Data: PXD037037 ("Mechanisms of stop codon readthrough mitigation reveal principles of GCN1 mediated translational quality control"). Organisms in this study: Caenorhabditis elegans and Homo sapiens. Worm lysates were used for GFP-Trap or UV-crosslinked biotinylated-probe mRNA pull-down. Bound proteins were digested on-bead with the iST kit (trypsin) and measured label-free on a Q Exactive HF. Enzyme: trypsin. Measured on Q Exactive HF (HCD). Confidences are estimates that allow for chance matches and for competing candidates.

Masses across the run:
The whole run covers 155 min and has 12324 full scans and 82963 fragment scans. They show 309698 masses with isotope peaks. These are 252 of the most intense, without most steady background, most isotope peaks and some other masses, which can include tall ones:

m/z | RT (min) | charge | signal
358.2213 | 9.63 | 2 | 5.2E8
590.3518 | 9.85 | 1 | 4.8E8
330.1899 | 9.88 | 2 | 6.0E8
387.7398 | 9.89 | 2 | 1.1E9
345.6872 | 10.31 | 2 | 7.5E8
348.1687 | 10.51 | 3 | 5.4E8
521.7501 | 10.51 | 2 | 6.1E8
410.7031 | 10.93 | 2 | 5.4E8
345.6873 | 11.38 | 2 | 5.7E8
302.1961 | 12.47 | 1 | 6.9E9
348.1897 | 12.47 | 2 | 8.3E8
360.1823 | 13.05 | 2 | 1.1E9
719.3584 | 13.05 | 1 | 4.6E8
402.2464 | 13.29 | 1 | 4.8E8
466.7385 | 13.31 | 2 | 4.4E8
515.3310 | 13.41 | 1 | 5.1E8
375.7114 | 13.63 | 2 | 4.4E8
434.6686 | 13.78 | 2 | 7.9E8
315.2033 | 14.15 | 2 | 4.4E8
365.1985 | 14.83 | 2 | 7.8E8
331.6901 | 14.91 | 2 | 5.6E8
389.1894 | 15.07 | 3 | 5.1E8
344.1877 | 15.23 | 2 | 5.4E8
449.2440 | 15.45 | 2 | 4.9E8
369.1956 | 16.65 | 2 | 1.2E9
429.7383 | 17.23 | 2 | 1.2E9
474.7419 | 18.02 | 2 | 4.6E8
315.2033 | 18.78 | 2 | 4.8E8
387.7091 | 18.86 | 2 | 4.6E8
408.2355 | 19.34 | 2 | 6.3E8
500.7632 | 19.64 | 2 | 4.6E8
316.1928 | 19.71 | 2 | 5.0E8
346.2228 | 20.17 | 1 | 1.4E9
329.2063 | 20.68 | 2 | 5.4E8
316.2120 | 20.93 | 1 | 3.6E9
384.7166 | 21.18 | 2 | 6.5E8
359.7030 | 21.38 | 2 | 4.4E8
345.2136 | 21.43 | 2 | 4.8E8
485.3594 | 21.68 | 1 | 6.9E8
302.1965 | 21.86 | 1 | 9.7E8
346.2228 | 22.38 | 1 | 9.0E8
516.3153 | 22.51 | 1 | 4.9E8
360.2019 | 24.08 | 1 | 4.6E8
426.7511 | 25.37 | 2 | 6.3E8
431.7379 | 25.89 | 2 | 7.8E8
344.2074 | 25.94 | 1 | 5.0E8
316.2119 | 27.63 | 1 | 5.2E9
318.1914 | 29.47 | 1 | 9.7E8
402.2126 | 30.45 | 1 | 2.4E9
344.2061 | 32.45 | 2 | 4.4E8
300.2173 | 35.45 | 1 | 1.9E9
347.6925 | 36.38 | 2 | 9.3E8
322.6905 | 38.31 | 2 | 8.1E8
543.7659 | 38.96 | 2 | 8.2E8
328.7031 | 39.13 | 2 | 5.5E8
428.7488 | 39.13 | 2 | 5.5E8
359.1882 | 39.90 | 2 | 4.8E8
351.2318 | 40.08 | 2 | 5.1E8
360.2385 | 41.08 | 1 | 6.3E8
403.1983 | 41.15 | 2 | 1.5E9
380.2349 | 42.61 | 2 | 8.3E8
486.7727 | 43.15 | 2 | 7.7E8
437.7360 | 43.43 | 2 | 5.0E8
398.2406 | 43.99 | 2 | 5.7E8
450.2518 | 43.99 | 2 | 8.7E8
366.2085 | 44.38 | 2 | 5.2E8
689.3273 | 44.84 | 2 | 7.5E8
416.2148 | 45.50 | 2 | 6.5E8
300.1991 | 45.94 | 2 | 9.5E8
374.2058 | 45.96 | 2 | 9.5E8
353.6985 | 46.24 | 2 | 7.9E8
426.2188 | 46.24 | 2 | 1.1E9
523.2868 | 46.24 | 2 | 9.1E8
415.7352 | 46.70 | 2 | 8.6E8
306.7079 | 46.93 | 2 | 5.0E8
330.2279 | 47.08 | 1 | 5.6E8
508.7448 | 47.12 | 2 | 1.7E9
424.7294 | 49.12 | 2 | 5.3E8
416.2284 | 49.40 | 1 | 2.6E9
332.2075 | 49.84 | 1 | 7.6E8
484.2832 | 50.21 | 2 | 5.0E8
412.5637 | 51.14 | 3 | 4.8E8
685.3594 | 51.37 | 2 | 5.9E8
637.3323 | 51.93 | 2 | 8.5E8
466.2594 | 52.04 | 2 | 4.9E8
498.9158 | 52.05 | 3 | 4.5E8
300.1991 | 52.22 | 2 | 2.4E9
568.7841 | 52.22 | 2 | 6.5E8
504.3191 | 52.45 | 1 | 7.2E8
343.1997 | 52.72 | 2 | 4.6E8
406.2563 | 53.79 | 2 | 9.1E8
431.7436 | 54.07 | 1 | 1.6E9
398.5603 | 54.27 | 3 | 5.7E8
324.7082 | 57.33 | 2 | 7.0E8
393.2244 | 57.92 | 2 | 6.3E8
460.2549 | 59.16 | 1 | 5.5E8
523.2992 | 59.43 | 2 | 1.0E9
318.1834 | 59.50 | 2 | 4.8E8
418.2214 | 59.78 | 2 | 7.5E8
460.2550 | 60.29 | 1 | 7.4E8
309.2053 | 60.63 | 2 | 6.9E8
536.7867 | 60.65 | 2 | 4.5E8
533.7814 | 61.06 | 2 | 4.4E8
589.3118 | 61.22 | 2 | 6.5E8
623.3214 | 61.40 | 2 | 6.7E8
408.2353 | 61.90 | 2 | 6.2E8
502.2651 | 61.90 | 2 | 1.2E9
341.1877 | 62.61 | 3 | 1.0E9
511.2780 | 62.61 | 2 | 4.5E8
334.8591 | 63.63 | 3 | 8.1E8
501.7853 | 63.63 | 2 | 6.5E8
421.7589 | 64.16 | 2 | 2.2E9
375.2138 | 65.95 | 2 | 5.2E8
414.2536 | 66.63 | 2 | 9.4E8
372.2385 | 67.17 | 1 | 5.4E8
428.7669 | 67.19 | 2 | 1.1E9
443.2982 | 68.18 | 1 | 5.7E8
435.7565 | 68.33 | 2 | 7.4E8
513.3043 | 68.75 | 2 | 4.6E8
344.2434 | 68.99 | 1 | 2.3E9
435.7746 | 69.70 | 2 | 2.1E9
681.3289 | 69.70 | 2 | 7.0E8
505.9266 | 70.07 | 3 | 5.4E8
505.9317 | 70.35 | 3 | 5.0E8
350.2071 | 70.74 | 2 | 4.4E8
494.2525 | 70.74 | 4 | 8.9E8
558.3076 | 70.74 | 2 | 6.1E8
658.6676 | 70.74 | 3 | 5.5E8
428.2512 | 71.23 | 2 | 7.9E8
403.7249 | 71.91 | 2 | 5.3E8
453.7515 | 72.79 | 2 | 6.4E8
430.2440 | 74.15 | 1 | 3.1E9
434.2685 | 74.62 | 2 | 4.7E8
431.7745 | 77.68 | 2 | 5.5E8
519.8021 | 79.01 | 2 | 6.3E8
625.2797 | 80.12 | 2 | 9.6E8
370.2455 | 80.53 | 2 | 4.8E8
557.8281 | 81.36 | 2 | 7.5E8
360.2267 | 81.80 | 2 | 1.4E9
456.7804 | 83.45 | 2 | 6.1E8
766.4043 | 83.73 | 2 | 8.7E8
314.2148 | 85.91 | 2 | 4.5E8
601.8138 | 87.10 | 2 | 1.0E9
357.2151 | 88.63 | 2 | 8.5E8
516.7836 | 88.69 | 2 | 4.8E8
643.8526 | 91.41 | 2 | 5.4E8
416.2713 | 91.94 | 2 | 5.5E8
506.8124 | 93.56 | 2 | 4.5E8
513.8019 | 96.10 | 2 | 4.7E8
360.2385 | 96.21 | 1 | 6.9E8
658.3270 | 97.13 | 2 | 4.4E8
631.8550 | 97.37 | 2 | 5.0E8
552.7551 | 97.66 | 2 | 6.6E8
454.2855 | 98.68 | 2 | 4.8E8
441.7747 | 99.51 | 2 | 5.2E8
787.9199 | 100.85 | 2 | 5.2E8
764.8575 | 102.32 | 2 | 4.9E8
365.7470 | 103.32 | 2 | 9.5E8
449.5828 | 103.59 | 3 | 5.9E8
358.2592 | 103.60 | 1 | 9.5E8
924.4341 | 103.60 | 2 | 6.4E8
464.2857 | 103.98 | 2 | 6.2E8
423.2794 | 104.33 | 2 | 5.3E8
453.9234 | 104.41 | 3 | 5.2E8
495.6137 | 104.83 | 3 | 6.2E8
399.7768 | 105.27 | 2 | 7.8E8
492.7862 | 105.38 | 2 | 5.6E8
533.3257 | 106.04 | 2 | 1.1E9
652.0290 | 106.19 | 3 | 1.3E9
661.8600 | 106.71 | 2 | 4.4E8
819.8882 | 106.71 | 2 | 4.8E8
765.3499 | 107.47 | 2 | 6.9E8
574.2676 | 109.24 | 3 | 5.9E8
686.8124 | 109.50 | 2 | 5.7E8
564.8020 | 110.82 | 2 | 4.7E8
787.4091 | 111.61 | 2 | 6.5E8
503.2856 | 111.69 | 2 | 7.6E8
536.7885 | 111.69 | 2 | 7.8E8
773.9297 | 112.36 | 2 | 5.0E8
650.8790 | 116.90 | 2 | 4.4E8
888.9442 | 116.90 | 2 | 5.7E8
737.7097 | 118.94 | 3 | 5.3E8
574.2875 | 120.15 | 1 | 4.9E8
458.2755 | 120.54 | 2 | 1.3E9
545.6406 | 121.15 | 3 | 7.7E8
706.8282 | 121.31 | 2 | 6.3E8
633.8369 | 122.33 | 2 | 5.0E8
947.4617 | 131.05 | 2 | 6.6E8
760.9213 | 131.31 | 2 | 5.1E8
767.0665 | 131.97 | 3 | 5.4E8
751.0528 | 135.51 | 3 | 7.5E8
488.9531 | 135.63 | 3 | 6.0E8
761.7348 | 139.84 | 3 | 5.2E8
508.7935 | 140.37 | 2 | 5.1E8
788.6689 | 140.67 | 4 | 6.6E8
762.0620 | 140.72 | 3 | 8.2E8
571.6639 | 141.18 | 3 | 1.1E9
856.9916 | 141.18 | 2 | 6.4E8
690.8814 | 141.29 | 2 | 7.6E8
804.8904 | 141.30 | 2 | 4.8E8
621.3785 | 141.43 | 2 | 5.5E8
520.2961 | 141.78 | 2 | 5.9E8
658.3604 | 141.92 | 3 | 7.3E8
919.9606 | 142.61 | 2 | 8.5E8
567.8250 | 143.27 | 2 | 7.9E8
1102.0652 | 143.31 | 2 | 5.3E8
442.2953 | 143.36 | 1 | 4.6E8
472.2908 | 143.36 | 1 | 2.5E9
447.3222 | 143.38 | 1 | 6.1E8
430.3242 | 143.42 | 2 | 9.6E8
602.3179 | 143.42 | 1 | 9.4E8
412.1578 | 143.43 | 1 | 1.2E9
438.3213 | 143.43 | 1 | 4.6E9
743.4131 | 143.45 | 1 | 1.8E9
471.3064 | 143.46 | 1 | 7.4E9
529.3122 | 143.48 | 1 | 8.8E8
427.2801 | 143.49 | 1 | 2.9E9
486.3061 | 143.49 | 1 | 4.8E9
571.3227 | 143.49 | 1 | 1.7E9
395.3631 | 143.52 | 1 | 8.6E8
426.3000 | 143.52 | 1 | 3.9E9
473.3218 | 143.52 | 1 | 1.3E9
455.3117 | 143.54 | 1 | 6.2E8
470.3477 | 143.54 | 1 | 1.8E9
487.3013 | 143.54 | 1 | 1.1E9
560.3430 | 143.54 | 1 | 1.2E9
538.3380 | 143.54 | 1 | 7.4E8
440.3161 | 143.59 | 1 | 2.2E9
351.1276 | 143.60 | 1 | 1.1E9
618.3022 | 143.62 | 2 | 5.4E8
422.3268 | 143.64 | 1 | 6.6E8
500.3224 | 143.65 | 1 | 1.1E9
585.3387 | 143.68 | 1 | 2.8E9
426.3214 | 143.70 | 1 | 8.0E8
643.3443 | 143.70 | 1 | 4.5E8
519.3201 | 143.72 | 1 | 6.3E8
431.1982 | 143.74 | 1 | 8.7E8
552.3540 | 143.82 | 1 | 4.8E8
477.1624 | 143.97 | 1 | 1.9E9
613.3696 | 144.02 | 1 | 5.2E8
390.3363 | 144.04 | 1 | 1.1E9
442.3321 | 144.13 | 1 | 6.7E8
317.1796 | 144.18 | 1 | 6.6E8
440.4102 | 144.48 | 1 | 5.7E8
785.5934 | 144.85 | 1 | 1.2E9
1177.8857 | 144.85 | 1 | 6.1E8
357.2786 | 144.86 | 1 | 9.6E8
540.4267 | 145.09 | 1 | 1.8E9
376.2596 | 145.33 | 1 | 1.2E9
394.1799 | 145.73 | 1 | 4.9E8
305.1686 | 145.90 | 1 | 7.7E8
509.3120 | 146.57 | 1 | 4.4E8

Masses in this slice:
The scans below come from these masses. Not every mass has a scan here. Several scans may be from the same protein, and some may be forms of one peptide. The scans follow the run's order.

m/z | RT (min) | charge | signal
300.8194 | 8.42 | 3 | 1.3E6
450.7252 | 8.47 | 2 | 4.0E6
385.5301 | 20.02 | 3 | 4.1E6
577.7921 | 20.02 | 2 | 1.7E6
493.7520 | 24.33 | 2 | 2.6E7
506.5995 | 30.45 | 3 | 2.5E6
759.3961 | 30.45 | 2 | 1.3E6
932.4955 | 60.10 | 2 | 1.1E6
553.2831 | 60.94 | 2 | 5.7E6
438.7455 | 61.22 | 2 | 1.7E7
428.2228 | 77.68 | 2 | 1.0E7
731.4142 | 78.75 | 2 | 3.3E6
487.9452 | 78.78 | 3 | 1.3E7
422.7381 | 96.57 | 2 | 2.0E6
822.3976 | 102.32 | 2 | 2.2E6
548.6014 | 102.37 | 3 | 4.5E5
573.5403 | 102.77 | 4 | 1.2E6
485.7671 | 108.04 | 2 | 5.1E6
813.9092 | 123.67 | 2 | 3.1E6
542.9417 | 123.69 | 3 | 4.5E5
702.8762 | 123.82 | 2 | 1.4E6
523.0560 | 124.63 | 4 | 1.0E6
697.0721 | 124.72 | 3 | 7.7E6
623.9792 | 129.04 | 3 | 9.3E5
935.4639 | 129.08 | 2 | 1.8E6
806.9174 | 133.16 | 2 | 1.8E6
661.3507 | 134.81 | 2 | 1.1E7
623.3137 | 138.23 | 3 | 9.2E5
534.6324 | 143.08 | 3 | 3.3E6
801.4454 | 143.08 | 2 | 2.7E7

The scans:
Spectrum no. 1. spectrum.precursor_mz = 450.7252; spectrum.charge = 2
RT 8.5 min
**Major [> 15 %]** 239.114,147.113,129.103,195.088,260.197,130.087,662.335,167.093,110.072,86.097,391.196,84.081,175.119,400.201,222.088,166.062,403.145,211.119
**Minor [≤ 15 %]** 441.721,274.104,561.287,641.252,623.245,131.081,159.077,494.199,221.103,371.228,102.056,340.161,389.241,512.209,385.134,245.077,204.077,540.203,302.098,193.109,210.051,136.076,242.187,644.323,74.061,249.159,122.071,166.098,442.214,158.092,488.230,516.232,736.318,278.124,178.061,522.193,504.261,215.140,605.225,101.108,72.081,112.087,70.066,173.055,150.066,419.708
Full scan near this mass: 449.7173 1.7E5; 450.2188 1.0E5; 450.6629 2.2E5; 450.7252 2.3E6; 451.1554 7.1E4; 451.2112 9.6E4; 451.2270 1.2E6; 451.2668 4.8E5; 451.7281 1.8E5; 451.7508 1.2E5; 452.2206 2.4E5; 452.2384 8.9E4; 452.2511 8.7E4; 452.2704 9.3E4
Candidate: THTGDELK
Estimated confidence: 0.99
Protein: SH3 domain-containing protein (eps-8, A0A4V0IJW4)
Labelled peaks: {"74.061": "a1", "84.081": "immonium K-NH3", "86.097": "immonium L/I", "101.108": "immonium K", "102.056": "immonium E", "110.072": "immonium H", "129.103": "y1-H2O", "130.087": "y1-NH3", "131.081": "int(TG-CO)", "147.113": "y1", "159.077": "int(TG)", "173.055": "int(GD)", "211.119": "a2", "221.103": "b2-H2O", "239.114": "b2", "242.187": "y2-H2O", "245.077": "int(DE)", "260.197": "y2", "274.104": "int(TGD)", "302.098": "int(GDE)", "340.161": "b3", "371.228": "y3-H2O", "389.241": "y3", "391.196": "y7-H2O²⁺", "400.201": "y7²⁺", "403.145": "int(TGDE)", "441.721": "prec-H2O²⁺", "442.214": "prec-NH3²⁺", "494.199": "b5-H2O", "504.261": "y4", "512.209": "b5", "561.287": "y5", "623.245": "b6-H2O", "641.252": "b6", "644.323": "y6-H2O", "662.335": "y6", "736.318": "b7-H2O"}

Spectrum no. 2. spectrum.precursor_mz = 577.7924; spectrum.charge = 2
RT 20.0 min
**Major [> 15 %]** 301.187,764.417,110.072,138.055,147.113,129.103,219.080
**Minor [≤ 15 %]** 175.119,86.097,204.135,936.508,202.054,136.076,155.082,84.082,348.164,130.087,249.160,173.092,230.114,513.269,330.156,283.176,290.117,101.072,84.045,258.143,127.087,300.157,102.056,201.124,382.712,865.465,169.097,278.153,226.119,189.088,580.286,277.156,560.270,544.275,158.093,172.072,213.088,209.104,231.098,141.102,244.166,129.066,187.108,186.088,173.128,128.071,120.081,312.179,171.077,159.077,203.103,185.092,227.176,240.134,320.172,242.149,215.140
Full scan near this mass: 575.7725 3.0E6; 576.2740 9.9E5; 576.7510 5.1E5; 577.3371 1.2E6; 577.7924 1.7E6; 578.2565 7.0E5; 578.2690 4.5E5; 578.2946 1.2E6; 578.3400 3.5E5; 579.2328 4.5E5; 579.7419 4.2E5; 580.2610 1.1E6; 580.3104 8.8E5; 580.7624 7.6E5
Candidate: AM(ox)ATPNQIHR
Estimated confidence: 0.99
Protein: SH3 domain-containing protein (eps-8, A0A4V0IJW4)
Labelled peaks: {"84.045": "immonium Q-NH3", "86.097": "immonium L/I", "101.072": "immonium Q", "110.072": "immonium H", "155.082": "b2-CH4SO", "158.093": "y1-NH3", "175.119": "y1", "219.080": "b2", "226.119": "b3-CH4SO", "290.117": "b3", "312.179": "y2", "382.712": "y6²⁺", "764.417": "y6", "865.465": "y7", "936.508": "y8"}

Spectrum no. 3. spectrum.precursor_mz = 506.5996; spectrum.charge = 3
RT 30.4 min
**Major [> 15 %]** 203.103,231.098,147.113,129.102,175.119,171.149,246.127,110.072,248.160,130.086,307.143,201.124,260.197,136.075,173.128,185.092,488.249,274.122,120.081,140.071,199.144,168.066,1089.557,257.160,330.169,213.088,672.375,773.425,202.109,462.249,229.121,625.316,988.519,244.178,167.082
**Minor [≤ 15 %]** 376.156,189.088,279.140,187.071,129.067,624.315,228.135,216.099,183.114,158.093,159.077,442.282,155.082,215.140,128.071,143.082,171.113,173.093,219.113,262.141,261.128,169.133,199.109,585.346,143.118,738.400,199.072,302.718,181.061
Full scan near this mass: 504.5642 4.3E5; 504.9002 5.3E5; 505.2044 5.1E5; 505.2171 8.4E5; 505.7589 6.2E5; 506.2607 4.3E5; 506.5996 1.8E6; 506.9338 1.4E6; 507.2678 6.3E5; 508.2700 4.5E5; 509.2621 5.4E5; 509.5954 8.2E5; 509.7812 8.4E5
Candidate: TEVVTSQTSTHVTK
Estimated confidence: 0.99
Protein: Transmembrane cell adhesion receptor mua-3 (mua-3, P34576)
Labelled peaks: {"110.072": "immonium H", "129.102": "y1-H2O", "130.086": "y1-NH3", "147.113": "y1", "203.103": "a2", "213.088": "b2-H2O", "231.098": "b2", "248.160": "y2", "330.169": "b3", "585.346": "y5", "672.375": "y6", "773.425": "y7", "988.519": "y9", "1089.557": "y10"}

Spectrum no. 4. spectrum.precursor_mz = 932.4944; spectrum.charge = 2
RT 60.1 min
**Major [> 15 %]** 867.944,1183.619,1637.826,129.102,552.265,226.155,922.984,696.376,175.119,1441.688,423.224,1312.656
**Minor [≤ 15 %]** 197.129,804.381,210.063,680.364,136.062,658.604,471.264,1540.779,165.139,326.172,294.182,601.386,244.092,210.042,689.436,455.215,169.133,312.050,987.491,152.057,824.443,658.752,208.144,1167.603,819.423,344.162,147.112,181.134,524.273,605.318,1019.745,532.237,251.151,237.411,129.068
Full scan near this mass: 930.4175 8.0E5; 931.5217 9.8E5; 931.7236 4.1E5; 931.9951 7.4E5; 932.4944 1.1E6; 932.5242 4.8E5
Candidate: KPPVEEPVYQPQPAQR at M+1
Estimated confidence: 0.99
Protein: SH3 domain-containing protein (eps-8, A0A4V0IJW4)
Labelled peaks: {"169.133": "int(PV-CO)", "175.119": "y1", "197.129": "int(PV)", "208.144": "b2-H2O", "226.155": "b2", "294.182": "int(PPV)", "326.172": "int(PVE)", "423.224": "int(PPVE)", "455.215": "int(PVEE)", "471.264": "y4", "552.265": "int(PPVEE)", "680.364": "b6", "696.376": "y6", "819.423": "y14²⁺", "824.443": "y7", "867.944": "y15²⁺", "922.984": "prec-H2O²⁺", "987.491": "y8", "1167.603": "b10", "1183.619": "y10", "1312.656": "y11", "1441.688": "y12", "1540.779": "y13", "1637.826": "y14"}

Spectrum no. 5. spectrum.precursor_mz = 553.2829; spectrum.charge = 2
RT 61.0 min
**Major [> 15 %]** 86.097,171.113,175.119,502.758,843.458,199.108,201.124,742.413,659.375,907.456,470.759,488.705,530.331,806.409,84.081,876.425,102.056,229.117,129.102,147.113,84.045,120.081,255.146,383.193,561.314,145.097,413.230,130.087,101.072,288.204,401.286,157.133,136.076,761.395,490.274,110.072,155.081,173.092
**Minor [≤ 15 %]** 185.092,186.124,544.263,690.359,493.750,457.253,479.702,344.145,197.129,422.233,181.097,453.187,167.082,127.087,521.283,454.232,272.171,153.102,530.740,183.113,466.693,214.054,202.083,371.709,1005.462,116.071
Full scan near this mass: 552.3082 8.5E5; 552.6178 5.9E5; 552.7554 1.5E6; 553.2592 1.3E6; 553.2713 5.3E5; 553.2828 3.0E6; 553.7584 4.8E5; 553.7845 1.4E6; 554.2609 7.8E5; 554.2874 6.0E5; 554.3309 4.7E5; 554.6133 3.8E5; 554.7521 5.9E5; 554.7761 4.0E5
Candidate: TPTM(ox)EELLR
Estimated confidence: 0.99
Protein: SH3 domain-containing protein (eps-8, A0A4V0IJW4)
Labelled peaks: {"84.045": "immonium E-H2O", "86.097": "immonium L/I", "102.056": "immonium E", "171.113": "a2", "175.119": "y1", "181.097": "b2-H2O", "199.108": "b2", "288.204": "y2", "383.193": "b4-CH4SO", "401.286": "y3", "422.233": "y7-CH4SO²⁺", "454.232": "y7²⁺", "470.759": "y8-CH4SO²⁺", "493.750": "y8-H2O²⁺", "502.758": "y8²⁺", "521.283": "prec-CH4SO²⁺", "530.331": "y4", "659.375": "y5", "742.413": "y6-CH4SO", "806.409": "y6", "843.458": "y7-CH4SO", "907.456": "y7"}

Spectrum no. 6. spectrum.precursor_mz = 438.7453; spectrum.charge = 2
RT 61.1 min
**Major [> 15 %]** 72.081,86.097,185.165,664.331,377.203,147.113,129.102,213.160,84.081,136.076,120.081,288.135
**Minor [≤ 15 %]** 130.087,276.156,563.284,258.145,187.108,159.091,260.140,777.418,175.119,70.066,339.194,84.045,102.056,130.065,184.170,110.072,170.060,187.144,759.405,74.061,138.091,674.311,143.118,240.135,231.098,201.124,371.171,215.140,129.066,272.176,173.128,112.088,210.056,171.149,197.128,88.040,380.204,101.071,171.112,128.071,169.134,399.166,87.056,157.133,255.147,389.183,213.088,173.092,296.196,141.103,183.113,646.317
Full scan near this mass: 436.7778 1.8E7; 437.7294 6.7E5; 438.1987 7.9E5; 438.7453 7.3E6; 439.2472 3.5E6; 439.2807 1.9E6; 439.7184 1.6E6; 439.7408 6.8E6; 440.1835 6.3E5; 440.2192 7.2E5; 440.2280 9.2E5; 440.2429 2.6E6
Candidate: VLTWTEK
Estimated confidence: 0.99
Protein: Replication factor C subunit 4 (rfc-4, P53016)
Labelled peaks: {"72.081": "immonium V", "74.061": "immonium T", "84.045": "immonium E-H2O", "84.081": "immonium K-NH3", "86.097": "immonium L/I", "102.056": "immonium E", "129.102": "y1-H2O", "130.087": "y1-NH3", "147.113": "y1", "159.091": "immonium W", "185.165": "a2", "187.144": "int(LT-CO)", "197.128": "int(LT-H2O)", "213.088": "int(TE-H2O)", "213.160": "b2", "215.140": "int(LT)", "231.098": "int(TE)", "258.145": "y2-H2O", "260.140": "int(TW-CO)", "276.156": "y2", "288.135": "int(TW)", "296.196": "b3-H2O", "371.171": "int(TWT-H2O)", "377.203": "y3", "380.204": "y6-H2O²⁺", "389.183": "int(TWT)", "563.284": "y4", "646.317": "y5-H2O", "664.331": "y5", "759.405": "y6-H2O", "777.418": "y6"}

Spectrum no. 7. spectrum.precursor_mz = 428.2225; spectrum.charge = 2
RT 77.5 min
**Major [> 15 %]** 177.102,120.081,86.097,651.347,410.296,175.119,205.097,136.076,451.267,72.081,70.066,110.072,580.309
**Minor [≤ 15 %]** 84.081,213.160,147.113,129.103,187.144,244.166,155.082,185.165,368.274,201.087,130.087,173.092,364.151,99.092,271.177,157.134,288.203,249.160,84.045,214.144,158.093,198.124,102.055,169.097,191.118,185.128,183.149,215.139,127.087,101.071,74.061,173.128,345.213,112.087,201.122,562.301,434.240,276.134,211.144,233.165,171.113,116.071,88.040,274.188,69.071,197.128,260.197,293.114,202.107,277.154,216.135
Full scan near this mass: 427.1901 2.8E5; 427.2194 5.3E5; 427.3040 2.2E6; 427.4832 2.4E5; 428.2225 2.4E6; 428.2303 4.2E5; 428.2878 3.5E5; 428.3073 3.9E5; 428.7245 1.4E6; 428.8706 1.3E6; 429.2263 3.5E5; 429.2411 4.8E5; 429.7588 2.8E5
Candidate: GFAEYIR
Estimated confidence: 0.95
Protein: Fructose-1,6-bisphosphatase isozyme 2 (fbp-1, G5EBJ7)
Labelled peaks: {"84.045": "immonium E-H2O", "86.097": "immonium L/I", "102.055": "immonium E", "112.087": "immonium R-NH3", "120.081": "immonium F", "136.076": "immonium Y", "158.093": "y1-NH3", "173.092": "int(AE-CO)", "175.119": "y1", "177.102": "a2", "201.087": "int(AE)", "205.097": "b2", "249.160": "int(YI-CO)", "271.177": "y2-NH3", "276.134": "b3", "277.154": "int(YI)", "288.203": "y2", "293.114": "int(EY)", "364.151": "int(AEY)", "434.240": "y3-NH3", "451.267": "y3", "562.301": "y4-H2O", "580.309": "y4", "651.347": "y5"}

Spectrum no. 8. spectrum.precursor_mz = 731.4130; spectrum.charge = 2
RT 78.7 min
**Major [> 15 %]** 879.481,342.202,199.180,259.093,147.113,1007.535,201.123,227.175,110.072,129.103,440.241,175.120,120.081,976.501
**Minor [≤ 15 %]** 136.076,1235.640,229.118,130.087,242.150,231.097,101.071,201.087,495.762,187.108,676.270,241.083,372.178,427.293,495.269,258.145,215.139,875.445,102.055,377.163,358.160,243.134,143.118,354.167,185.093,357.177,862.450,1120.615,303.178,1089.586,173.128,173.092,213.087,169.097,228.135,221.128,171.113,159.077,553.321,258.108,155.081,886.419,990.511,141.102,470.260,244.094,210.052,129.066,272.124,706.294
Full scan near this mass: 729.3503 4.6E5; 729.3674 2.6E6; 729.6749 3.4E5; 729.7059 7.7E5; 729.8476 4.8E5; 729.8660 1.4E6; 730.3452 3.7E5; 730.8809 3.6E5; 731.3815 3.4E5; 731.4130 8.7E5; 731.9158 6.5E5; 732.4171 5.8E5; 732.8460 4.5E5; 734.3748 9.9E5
Candidate: ILDIQPTQIHQR
Estimated confidence: 0.99
Protein: Fructose-1,6-bisphosphatase isozyme 2 (fbp-1, G5EBJ7)
Labelled peaks: {"101.071": "immonium Q", "110.072": "immonium H", "175.120": "y1", "199.180": "a2", "201.123": "int(LD-CO)", "227.175": "b2", "229.118": "int(LD)", "242.150": "int(IQ)", "303.178": "y2", "342.202": "b3", "357.177": "int(DIQ)", "440.241": "y3", "470.260": "int(LDIQ)", "495.269": "y8-H2O²⁺", "495.762": "y8-NH3²⁺", "553.321": "y4", "862.450": "y7-NH3", "879.481": "y7", "990.511": "y8-NH3", "1007.535": "y8", "1120.615": "y9", "1235.640": "y10"}

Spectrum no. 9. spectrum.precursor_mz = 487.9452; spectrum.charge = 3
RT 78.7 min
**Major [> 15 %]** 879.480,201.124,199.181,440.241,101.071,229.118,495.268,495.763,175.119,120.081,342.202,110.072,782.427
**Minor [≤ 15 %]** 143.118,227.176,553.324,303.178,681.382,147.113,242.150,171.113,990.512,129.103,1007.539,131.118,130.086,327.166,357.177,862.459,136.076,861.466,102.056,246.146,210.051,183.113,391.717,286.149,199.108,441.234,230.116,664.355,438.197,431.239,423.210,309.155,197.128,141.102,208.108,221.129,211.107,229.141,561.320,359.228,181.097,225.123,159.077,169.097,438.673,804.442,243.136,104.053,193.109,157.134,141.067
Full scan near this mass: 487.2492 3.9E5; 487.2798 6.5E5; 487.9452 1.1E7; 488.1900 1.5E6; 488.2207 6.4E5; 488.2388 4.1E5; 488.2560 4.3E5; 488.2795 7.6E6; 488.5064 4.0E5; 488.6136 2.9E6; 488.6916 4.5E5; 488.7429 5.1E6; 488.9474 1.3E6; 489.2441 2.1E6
Same neutral mass as scan 8, at another charge and at about the same time. Recurring here: scan 8's b2, b3, y1, y2, y3, y4, y7 and y8.
Candidate: ILDIQPTQIHQR
Estimated confidence: 0.99
Protein: Fructose-1,6-bisphosphatase isozyme 2 (fbp-1, G5EBJ7)
Labelled peaks: {"101.071": "immonium Q", "110.072": "immonium H", "171.113": "int(PT-CO)", "175.119": "y1", "181.097": "int(PT-H2O)", "199.108": "int(PT)", "199.181": "a2", "201.124": "int(LD-CO)", "227.176": "b2", "229.118": "int(LD)", "230.116": "int(TQ)", "242.150": "int(IQ)", "286.149": "y2-NH3", "303.178": "y2", "309.155": "int(QPT-H2O)", "327.166": "int(QPT)", "342.202": "b3", "357.177": "int(DIQ)", "391.717": "y6²⁺", "423.210": "y3-NH3", "431.239": "y7-H2O²⁺", "440.241": "y3", "495.268": "y8-H2O²⁺", "495.763": "y8-NH3²⁺", "553.324": "y4", "664.355": "y5-NH3", "681.382": "y5", "782.427": "y6", "861.466": "y7-H2O", "862.459": "y7-NH3", "879.480": "y7", "990.512": "y8-NH3", "1007.539": "y8"}

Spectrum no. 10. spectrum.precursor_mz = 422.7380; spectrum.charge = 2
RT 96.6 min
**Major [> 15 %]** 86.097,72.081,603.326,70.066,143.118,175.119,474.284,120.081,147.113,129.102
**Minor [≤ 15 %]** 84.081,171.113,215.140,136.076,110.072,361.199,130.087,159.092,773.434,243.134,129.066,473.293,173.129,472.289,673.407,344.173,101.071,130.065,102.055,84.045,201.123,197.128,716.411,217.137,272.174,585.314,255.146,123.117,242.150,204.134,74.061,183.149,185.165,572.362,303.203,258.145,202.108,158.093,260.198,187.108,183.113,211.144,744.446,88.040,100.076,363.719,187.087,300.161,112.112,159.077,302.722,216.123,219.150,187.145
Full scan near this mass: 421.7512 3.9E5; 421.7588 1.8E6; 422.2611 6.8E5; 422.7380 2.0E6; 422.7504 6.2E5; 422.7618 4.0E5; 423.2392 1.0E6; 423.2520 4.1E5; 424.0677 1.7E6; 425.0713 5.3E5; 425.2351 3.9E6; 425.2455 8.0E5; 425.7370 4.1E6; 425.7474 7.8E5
Candidate: AGLEIWR
Estimated confidence: 0.99
Protein: SH3 domain-containing protein (eps-8, A0A4V0IJW4)
Labelled peaks: {"84.045": "immonium E-H2O", "86.097": "immonium L/I", "101.071": "a2", "102.055": "immonium E", "129.066": "b2", "158.093": "y1-NH3", "159.092": "immonium W", "175.119": "y1", "242.150": "b3", "344.173": "y2-NH3", "361.199": "y2", "474.284": "y3", "585.314": "y4-H2O", "603.326": "y4", "716.411": "y5", "773.434": "y6"}

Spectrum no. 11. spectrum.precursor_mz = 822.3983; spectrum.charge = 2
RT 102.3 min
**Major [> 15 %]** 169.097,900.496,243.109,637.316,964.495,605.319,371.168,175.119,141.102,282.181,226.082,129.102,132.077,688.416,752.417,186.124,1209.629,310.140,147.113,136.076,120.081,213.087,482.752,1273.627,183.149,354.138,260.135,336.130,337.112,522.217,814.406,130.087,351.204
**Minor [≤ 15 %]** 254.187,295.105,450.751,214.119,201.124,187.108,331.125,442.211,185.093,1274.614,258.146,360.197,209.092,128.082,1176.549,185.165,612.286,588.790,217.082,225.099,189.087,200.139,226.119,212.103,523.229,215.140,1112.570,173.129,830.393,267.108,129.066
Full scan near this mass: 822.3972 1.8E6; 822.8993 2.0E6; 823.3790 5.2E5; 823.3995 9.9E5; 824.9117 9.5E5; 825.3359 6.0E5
Candidate: NQQPPDPN(deam)GILFM(ox)R
Estimated confidence: 0.85
Protein: SH3 domain-containing protein (eps-8, A0A4V0IJW4)
Labelled peaks: {"120.081": "immonium F", "175.119": "y1", "225.099": "b2-H2O", "226.082": "b2-NH3", "243.109": "b2", "310.140": "int(PPD)", "354.138": "b3-NH3", "371.168": "b3", "450.751": "y8-CH4SO²⁺", "482.752": "y8²⁺", "522.217": "int(PPDPN(deam))", "588.790": "y10²⁺", "605.319": "y11-CH4SO²⁺", "637.316": "y11²⁺", "688.416": "y6-CH4SO", "752.417": "y6", "900.496": "y8-CH4SO", "964.495": "y8", "1112.570": "y10-CH4SO", "1209.629": "y11-CH4SO", "1273.627": "y11"}

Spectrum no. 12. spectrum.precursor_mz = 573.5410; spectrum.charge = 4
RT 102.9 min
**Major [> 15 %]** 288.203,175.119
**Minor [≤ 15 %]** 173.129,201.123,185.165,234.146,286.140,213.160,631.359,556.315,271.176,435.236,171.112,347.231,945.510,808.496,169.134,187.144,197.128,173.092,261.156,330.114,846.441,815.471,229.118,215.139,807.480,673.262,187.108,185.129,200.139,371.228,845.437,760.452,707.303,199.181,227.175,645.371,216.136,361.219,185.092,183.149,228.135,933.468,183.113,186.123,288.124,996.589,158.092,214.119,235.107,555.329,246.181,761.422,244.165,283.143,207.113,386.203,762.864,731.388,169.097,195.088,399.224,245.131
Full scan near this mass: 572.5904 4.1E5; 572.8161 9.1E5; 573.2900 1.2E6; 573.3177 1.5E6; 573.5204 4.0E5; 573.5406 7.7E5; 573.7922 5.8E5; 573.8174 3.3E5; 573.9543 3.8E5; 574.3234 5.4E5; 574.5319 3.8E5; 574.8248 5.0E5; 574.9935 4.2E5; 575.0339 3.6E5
Candidate: QAM(ox)ETNYFGHVHVTQALLSK at M+1
Estimated confidence: 0.85
Protein: Rhodanese domain-containing protein (dhs-30, Q65ZI3)
Labelled peaks: {"216.136": "y2-H2O", "234.146": "y2", "283.143": "b3-CH4SO", "330.114": "b3-NH3", "347.231": "y3", "645.371": "y12²⁺", "673.262": "b6-H2O", "707.303": "b12-H2O²⁺", "760.452": "y7", "996.589": "y9"}

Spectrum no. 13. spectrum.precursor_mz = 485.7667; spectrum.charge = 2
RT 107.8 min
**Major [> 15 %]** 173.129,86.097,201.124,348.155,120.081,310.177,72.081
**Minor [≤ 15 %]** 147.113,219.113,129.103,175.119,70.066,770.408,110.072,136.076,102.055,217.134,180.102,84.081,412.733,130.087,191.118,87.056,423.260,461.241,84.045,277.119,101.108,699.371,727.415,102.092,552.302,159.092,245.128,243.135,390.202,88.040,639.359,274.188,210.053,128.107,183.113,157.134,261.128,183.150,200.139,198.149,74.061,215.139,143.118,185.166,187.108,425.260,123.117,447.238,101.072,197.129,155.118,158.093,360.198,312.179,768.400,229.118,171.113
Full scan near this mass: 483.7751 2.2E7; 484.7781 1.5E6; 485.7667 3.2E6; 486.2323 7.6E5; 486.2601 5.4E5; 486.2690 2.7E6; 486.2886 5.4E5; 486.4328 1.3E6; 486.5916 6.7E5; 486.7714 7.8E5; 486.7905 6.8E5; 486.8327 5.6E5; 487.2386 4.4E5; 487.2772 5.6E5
Candidate: SLAFELYK
Estimated confidence: 0.99
Protein: Rhodanese domain-containing protein (dhs-30, Q65ZI3)
Labelled peaks: {"84.045": "immonium E-H2O", "84.081": "immonium K-NH3", "86.097": "immonium L/I", "101.108": "immonium K", "102.055": "immonium E", "120.081": "immonium F", "129.103": "y1-H2O", "130.087": "y1-NH3", "136.076": "immonium Y", "147.113": "y1", "173.129": "a2", "183.113": "b2-H2O", "191.118": "int(AF-CO)", "201.124": "b2", "215.139": "int(EL-CO)", "219.113": "int(AF)", "243.135": "int(EL)", "277.119": "int(FE)", "310.177": "y2", "348.155": "int(AFE)", "390.202": "int(FEL)", "423.260": "y3", "461.241": "int(LAFE)", "552.302": "y4", "699.371": "y5", "770.408": "y6"}

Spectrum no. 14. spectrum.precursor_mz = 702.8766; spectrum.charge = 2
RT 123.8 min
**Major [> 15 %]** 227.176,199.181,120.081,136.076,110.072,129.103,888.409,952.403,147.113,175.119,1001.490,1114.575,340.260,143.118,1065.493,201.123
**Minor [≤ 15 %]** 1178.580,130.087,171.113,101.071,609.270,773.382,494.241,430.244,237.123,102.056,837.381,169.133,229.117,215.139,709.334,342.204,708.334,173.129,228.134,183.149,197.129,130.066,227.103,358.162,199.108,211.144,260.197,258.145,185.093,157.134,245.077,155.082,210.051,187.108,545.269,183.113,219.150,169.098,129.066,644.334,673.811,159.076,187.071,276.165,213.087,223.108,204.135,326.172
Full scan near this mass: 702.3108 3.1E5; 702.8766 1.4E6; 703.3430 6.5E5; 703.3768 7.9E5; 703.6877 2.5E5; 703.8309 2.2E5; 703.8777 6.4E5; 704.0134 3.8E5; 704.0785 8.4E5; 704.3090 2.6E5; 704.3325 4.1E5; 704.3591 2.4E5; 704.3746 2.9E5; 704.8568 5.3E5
Candidate: IIILDEVDAM(ox)TR
Estimated confidence: 0.99
Protein: Replication factor C subunit 4 (rfc-4, P53016)
Labelled peaks: {"102.056": "immonium E", "175.119": "y1", "199.181": "a2", "227.176": "b2", "276.165": "y2", "340.260": "b3", "342.204": "int(ILD)", "358.162": "int(LDE)", "430.244": "y4-CH4SO", "494.241": "y4", "545.269": "y5-CH4SO", "609.270": "y5", "644.334": "y6-CH4SO", "708.334": "y6", "773.382": "y7-CH4SO", "837.381": "y7", "888.409": "y8-CH4SO", "952.403": "y8", "1001.490": "y9-CH4SO", "1065.493": "y9", "1114.575": "y10-CH4SO", "1178.580": "y10"}

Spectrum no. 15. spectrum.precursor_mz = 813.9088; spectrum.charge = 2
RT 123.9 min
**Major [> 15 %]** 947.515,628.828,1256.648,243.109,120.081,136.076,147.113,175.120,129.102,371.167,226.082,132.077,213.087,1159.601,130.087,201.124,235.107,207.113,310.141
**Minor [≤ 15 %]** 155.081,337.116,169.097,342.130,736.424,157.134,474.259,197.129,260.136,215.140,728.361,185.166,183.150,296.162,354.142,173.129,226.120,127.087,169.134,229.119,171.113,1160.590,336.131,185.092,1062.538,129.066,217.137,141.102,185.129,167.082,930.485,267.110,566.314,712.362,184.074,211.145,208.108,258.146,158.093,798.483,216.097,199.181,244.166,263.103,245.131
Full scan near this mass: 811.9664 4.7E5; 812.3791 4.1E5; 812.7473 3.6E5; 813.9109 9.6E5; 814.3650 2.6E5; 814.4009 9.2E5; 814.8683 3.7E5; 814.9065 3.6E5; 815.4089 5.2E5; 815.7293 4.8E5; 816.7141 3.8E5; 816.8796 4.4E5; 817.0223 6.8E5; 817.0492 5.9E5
Relative to scan 11, the neutral mass is about 16.98 Da lighter. Shared peaks include that scan's b2, b3 and y1. Moved by the same mass, divided by the ion's charge: scan 11's y8 to 947.515, y8²⁺ to 474.259, y11 to 1256.648, y11²⁺ to 628.828.
Candidate: NQQPPDPNGILFMR
Estimated confidence: 0.99
Protein: SH3 domain-containing protein (eps-8, A0A4V0IJW4)
Labelled peaks: {"120.081": "immonium F", "158.093": "y1-NH3", "171.113": "int(GI)", "175.120": "y1", "185.092": "int(PD-CO)", "213.087": "int(PD)", "226.082": "b2-NH3", "226.120": "int(QP)", "243.109": "b2", "310.141": "int(PPD)", "354.142": "b3-NH3", "371.167": "b3", "474.259": "y8²⁺", "566.314": "y4", "628.828": "y11²⁺", "736.424": "y6", "930.485": "y8-NH3", "947.515": "y8", "1062.538": "y9", "1159.601": "y10", "1256.648": "y11"}

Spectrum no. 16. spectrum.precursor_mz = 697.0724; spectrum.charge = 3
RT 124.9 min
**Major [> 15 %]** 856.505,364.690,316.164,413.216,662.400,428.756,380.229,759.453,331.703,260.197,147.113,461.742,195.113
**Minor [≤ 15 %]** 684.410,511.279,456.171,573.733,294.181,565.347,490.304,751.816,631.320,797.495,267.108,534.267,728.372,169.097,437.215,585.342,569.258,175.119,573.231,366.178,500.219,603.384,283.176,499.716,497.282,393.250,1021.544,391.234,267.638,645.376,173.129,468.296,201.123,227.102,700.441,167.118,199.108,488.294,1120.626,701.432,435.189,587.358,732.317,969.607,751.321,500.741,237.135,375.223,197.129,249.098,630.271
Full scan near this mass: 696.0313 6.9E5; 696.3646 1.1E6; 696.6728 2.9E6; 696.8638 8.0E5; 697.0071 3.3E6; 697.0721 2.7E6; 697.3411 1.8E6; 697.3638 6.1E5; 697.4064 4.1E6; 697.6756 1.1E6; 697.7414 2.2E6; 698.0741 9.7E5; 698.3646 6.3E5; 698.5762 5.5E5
Candidate: EHVAPPPPPVVIPPPPPPVR
Estimated confidence: 0.99
Protein: SH3 domain-containing protein (eps-8, A0A4V0IJW4)
Labelled peaks: {"167.118": "int(PP-CO)", "169.097": "int(AP)", "175.119": "y1", "195.113": "int(PP)", "197.129": "int(PV)", "237.135": "int(HV)", "249.098": "b2-H2O", "267.108": "b2", "267.638": "b5²⁺", "283.176": "y5²⁺", "294.181": "int(PPV)", "316.164": "b6²⁺", "331.703": "y6²⁺", "364.690": "b7²⁺", "366.178": "b3", "380.229": "y7²⁺", "391.234": "int(PPPV)", "393.250": "int(PPVV)", "413.216": "b8²⁺", "428.756": "y8²⁺", "437.215": "b4", "461.742": "b9²⁺", "468.296": "y4", "490.304": "int(PPPVV)", "511.279": "b10²⁺", "534.267": "b5", "565.347": "y5", "585.342": "int(PPPPPV)", "587.358": "int(PPPPVV)", "603.384": "int(PPPVVI)", "631.320": "b6", "645.376": "y6-NH3", "662.400": "y6", "728.372": "b7", "759.453": "y7", "856.505": "y8", "1021.544": "b10", "1120.626": "b11"}

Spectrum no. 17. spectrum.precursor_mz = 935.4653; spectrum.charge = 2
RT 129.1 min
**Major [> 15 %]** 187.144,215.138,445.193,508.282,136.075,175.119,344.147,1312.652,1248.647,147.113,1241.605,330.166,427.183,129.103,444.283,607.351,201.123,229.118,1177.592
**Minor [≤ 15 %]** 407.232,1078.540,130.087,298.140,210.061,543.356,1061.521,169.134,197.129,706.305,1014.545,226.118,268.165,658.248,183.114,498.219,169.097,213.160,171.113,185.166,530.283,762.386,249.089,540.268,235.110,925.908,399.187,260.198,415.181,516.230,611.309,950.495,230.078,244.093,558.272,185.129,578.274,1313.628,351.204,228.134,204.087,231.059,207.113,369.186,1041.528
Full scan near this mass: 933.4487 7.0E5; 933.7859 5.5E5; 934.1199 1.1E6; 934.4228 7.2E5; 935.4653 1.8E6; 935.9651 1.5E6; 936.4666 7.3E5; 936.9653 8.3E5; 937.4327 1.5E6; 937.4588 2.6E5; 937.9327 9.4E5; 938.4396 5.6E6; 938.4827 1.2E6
Candidate: TLDDIAYQDEVVTM(ox)LK
Estimated confidence: 0.99
Protein: Replication factor C subunit 4 (rfc-4, P53016)
Labelled peaks: {"129.103": "y1-H2O", "130.087": "y1-NH3", "136.075": "immonium Y", "147.113": "y1", "183.114": "int(VT-H2O)", "185.129": "int(IA)", "187.144": "a2", "197.129": "b2-H2O", "201.123": "int(VT)", "207.113": "int(AY-CO)", "215.138": "b2", "229.118": "int(LD)", "231.059": "int(DD)", "235.110": "int(AY)", "244.093": "int(QD)", "249.089": "int(TM(ox))", "260.198": "y2", "330.166": "b3", "344.147": "int(LDD)", "407.232": "y3", "415.181": "int(DDIA)", "427.183": "b4-H2O", "444.283": "y4-CH4SO", "445.193": "b4", "508.282": "y4", "530.283": "a5", "540.268": "b5-H2O", "558.272": "b5", "607.351": "y5", "611.309": "b6-H2O", "950.495": "y8", "1014.545": "y9-CH4SO", "1061.521": "y9-NH3", "1078.540": "y9", "1241.605": "y10", "1248.647": "y11-CH4SO", "1312.652": "y11"}

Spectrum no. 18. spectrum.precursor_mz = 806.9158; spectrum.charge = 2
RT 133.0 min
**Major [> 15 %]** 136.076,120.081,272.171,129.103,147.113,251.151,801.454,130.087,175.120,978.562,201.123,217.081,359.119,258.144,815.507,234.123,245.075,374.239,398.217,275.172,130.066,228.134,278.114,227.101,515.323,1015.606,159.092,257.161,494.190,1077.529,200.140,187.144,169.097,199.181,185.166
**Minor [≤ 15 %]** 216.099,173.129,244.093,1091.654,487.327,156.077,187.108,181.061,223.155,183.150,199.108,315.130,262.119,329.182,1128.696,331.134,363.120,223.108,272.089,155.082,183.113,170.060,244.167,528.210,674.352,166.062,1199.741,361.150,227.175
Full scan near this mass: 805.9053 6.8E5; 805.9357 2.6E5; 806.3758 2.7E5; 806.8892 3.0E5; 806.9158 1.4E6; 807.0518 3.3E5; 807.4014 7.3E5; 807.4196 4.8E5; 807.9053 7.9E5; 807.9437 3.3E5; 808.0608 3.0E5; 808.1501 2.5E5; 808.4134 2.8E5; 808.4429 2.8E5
Candidate: DEGGYLYSQLLVQK
Estimated confidence: 0.99
Protein: SH3 domain-containing protein (eps-8, A0A4V0IJW4)
Labelled peaks: {"129.103": "y1-H2O", "130.087": "y1-NH3", "136.076": "immonium Y", "147.113": "y1", "217.081": "a2", "244.093": "int(EGG)", "245.075": "b2", "257.161": "y2-H2O", "258.144": "y2-NH3", "275.172": "y2", "278.114": "int(GGY)", "329.182": "int(SQL)", "359.119": "b4", "374.239": "y3", "487.327": "y4", "815.507": "y7", "978.562": "y8", "1091.654": "y9"}

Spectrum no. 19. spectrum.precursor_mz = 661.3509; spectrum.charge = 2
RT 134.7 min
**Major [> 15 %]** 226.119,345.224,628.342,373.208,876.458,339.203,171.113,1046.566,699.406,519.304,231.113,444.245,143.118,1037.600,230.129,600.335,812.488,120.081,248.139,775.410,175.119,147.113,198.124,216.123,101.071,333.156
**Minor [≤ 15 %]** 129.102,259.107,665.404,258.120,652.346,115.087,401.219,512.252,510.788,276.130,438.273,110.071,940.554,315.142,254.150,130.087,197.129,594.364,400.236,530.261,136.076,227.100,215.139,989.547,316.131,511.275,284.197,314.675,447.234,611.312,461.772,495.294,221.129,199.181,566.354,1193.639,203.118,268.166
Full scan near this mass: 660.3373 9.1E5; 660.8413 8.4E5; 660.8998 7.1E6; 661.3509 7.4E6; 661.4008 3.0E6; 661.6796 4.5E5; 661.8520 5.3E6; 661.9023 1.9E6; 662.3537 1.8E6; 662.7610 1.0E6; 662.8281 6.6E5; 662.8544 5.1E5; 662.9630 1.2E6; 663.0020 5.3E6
Candidate: QFGLTFPADGIR
Estimated confidence: 0.99
Protein: SH3 domain-containing protein (eps-8, A0A4V0IJW4)
Labelled peaks: {"101.071": "a1", "120.081": "immonium F", "175.119": "y1", "248.139": "a2", "258.120": "b2-H2O", "259.107": "b2-NH3", "314.675": "y6²⁺", "315.142": "b3-H2O", "316.131": "b3-NH3", "333.156": "b3", "345.224": "y3", "530.261": "b5-NH3", "611.312": "y6-NH3", "628.342": "y6", "652.346": "prec-H2O²⁺", "775.410": "y7", "876.458": "y8", "989.547": "y9", "1046.566": "y10", "1193.639": "y11"}

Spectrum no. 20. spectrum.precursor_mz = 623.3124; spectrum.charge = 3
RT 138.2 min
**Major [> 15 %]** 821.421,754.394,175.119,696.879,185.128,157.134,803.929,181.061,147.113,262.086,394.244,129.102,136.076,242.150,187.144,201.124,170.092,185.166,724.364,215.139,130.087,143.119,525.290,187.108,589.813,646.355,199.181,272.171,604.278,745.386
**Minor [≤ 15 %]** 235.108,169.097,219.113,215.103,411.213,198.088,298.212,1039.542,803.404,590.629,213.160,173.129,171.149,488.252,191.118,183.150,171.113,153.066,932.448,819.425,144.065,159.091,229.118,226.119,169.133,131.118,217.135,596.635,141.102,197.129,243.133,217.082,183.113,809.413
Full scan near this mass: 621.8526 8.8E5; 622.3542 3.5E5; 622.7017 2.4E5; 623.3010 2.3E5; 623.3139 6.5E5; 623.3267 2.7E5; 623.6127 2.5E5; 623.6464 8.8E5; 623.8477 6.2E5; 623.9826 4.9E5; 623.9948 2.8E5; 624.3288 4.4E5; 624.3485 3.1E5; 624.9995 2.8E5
Candidate: NM(ox)VDTLEFDRLTLER
Estimated confidence: 0.99
Protein: SH3 domain-containing protein (eps-8, A0A4V0IJW4)
Labelled peaks: {"175.119": "y1", "198.088": "b2-CH4SO", "262.086": "b2", "394.244": "y6²⁺", "525.290": "y8²⁺", "589.813": "y9²⁺", "646.355": "y10²⁺", "696.879": "y11²⁺", "745.386": "y12-H2O²⁺", "754.394": "y12²⁺", "803.929": "y13²⁺"}

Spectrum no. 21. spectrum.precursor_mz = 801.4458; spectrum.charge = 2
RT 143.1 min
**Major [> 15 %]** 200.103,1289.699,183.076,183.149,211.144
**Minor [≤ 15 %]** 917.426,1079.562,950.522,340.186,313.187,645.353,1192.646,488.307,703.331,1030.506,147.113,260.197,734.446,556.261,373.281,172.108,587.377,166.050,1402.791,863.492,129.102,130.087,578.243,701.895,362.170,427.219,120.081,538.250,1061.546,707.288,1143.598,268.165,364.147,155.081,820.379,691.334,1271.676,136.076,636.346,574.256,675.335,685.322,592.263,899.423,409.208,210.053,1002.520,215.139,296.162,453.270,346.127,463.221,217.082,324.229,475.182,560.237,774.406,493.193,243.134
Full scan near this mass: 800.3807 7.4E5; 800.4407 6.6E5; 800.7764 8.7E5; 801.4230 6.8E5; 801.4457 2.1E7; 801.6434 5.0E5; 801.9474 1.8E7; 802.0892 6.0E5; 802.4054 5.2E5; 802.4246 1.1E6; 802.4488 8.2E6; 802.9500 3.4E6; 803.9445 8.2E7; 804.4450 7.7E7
Candidate: AQLPLESEFVDILK
Estimated confidence: 0.99
Protein: SH3 domain-containing protein (eps-8, A0A4V0IJW4)
Labelled peaks: {"120.081": "immonium F", "129.102": "y1-H2O", "130.087": "y1-NH3", "147.113": "y1", "172.108": "a2", "183.076": "b2-NH3", "183.149": "int(LP-CO)", "200.103": "b2", "211.144": "int(LP)", "215.139": "int(LE-CO)", "217.082": "int(ES)", "243.134": "int(LE)", "260.197": "y2", "296.162": "b3-NH3", "313.187": "b3", "324.229": "int(LPL)", "340.186": "int(PLE)", "346.127": "int(ESE)", "362.170": "int(FVD)", "373.281": "y3", "427.219": "int(PLES)", "453.270": "int(LPLE)", "463.221": "int(SEFV)", "488.307": "y4", "493.193": "int(ESEF)", "556.261": "int(PLESE)", "587.377": "y5", "636.346": "y11-H2O²⁺", "645.353": "y11²⁺", "701.895": "y12²⁺", "703.331": "int(PLESEF)", "734.446": "y6", "863.492": "y7", "950.522": "y8", "1061.546": "y9-H2O", "1079.562": "y9", "1192.646": "y10", "1289.699": "y11", "1402.791": "y12"}

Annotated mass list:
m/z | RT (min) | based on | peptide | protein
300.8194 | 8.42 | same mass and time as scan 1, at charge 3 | THTGDELK | eps-8
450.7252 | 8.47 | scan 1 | THTGDELK | eps-8
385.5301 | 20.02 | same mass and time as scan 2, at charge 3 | AM(ox)ATPNQIHR | eps-8
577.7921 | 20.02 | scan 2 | AM(ox)ATPNQIHR | eps-8
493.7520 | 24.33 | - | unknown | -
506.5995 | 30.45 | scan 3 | TEVVTSQTSTHVTK | mua-3
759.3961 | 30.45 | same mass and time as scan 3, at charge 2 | TEVVTSQTSTHVTK | mua-3
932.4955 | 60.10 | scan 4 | KPPVEEPVYQPQPAQR at M+1 | eps-8
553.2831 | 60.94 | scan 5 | TPTM(ox)EELLR | eps-8
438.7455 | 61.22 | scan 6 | VLTWTEK | rfc-4
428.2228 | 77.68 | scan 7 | GFAEYIR | fbp-1
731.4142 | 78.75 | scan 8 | ILDIQPTQIHQR | fbp-1
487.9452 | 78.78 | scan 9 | ILDIQPTQIHQR | fbp-1
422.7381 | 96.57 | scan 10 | AGLEIWR | eps-8
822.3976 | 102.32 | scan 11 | NQQPPDPN(deam)GILFM(ox)R | eps-8
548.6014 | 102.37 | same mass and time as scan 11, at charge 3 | NQQPPDPN(deam)GILFM(ox)R | eps-8
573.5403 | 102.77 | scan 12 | QAM(ox)ETNYFGHVHVTQALLSK at M+1 | dhs-30
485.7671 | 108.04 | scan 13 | SLAFELYK | dhs-30
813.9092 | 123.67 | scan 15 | NQQPPDPNGILFMR | eps-8
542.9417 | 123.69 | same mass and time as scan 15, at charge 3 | NQQPPDPNGILFMR | eps-8
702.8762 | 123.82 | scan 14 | IIILDEVDAM(ox)TR | rfc-4
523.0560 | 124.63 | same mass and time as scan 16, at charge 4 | EHVAPPPPPVVIPPPPPPVR | eps-8
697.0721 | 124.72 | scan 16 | EHVAPPPPPVVIPPPPPPVR | eps-8
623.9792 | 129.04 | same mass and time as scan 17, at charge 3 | TLDDIAYQDEVVTM(ox)LK | rfc-4
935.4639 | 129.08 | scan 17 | TLDDIAYQDEVVTM(ox)LK | rfc-4
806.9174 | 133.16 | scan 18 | DEGGYLYSQLLVQK | eps-8
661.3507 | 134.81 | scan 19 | QFGLTFPADGIR | eps-8
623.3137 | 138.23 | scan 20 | NM(ox)VDTLEFDRLTLER | eps-8
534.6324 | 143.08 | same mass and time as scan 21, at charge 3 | AQLPLESEFVDILK | eps-8
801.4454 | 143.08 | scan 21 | AQLPLESEFVDILK | eps-8

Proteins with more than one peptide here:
- Scans 1, 2, 4, 5, 10, 11, 15, 16, 18, 19, 20 and 21: 11 peptides of SH3 domain-containing protein (eps-8, A0A4V0IJW4). These scans cover residues 117-128, 320-347, 462-471, 489-503, 717-745, 756-778, 862-875 and 882-889 of its 918 residues.
- Scans 6, 14 and 17: 3 peptides of Replication factor C subunit 4 (rfc-4, P53016). These scans cover residues 14-20, 25-40 and 121-132 of its 334 residues.
- Scans 7, 8 and 9: 2 peptides of Fructose-1,6-bisphosphatase isozyme 2 (fbp-1, G5EBJ7). These scans cover residues 227-233 and 307-318 of its 341 residues.
- Scans 12 and 13: 2 peptides of Rhodanese domain-containing protein (dhs-30, Q65ZI3). These scans cover residues 62-69 and 148-167 of its 311 residues.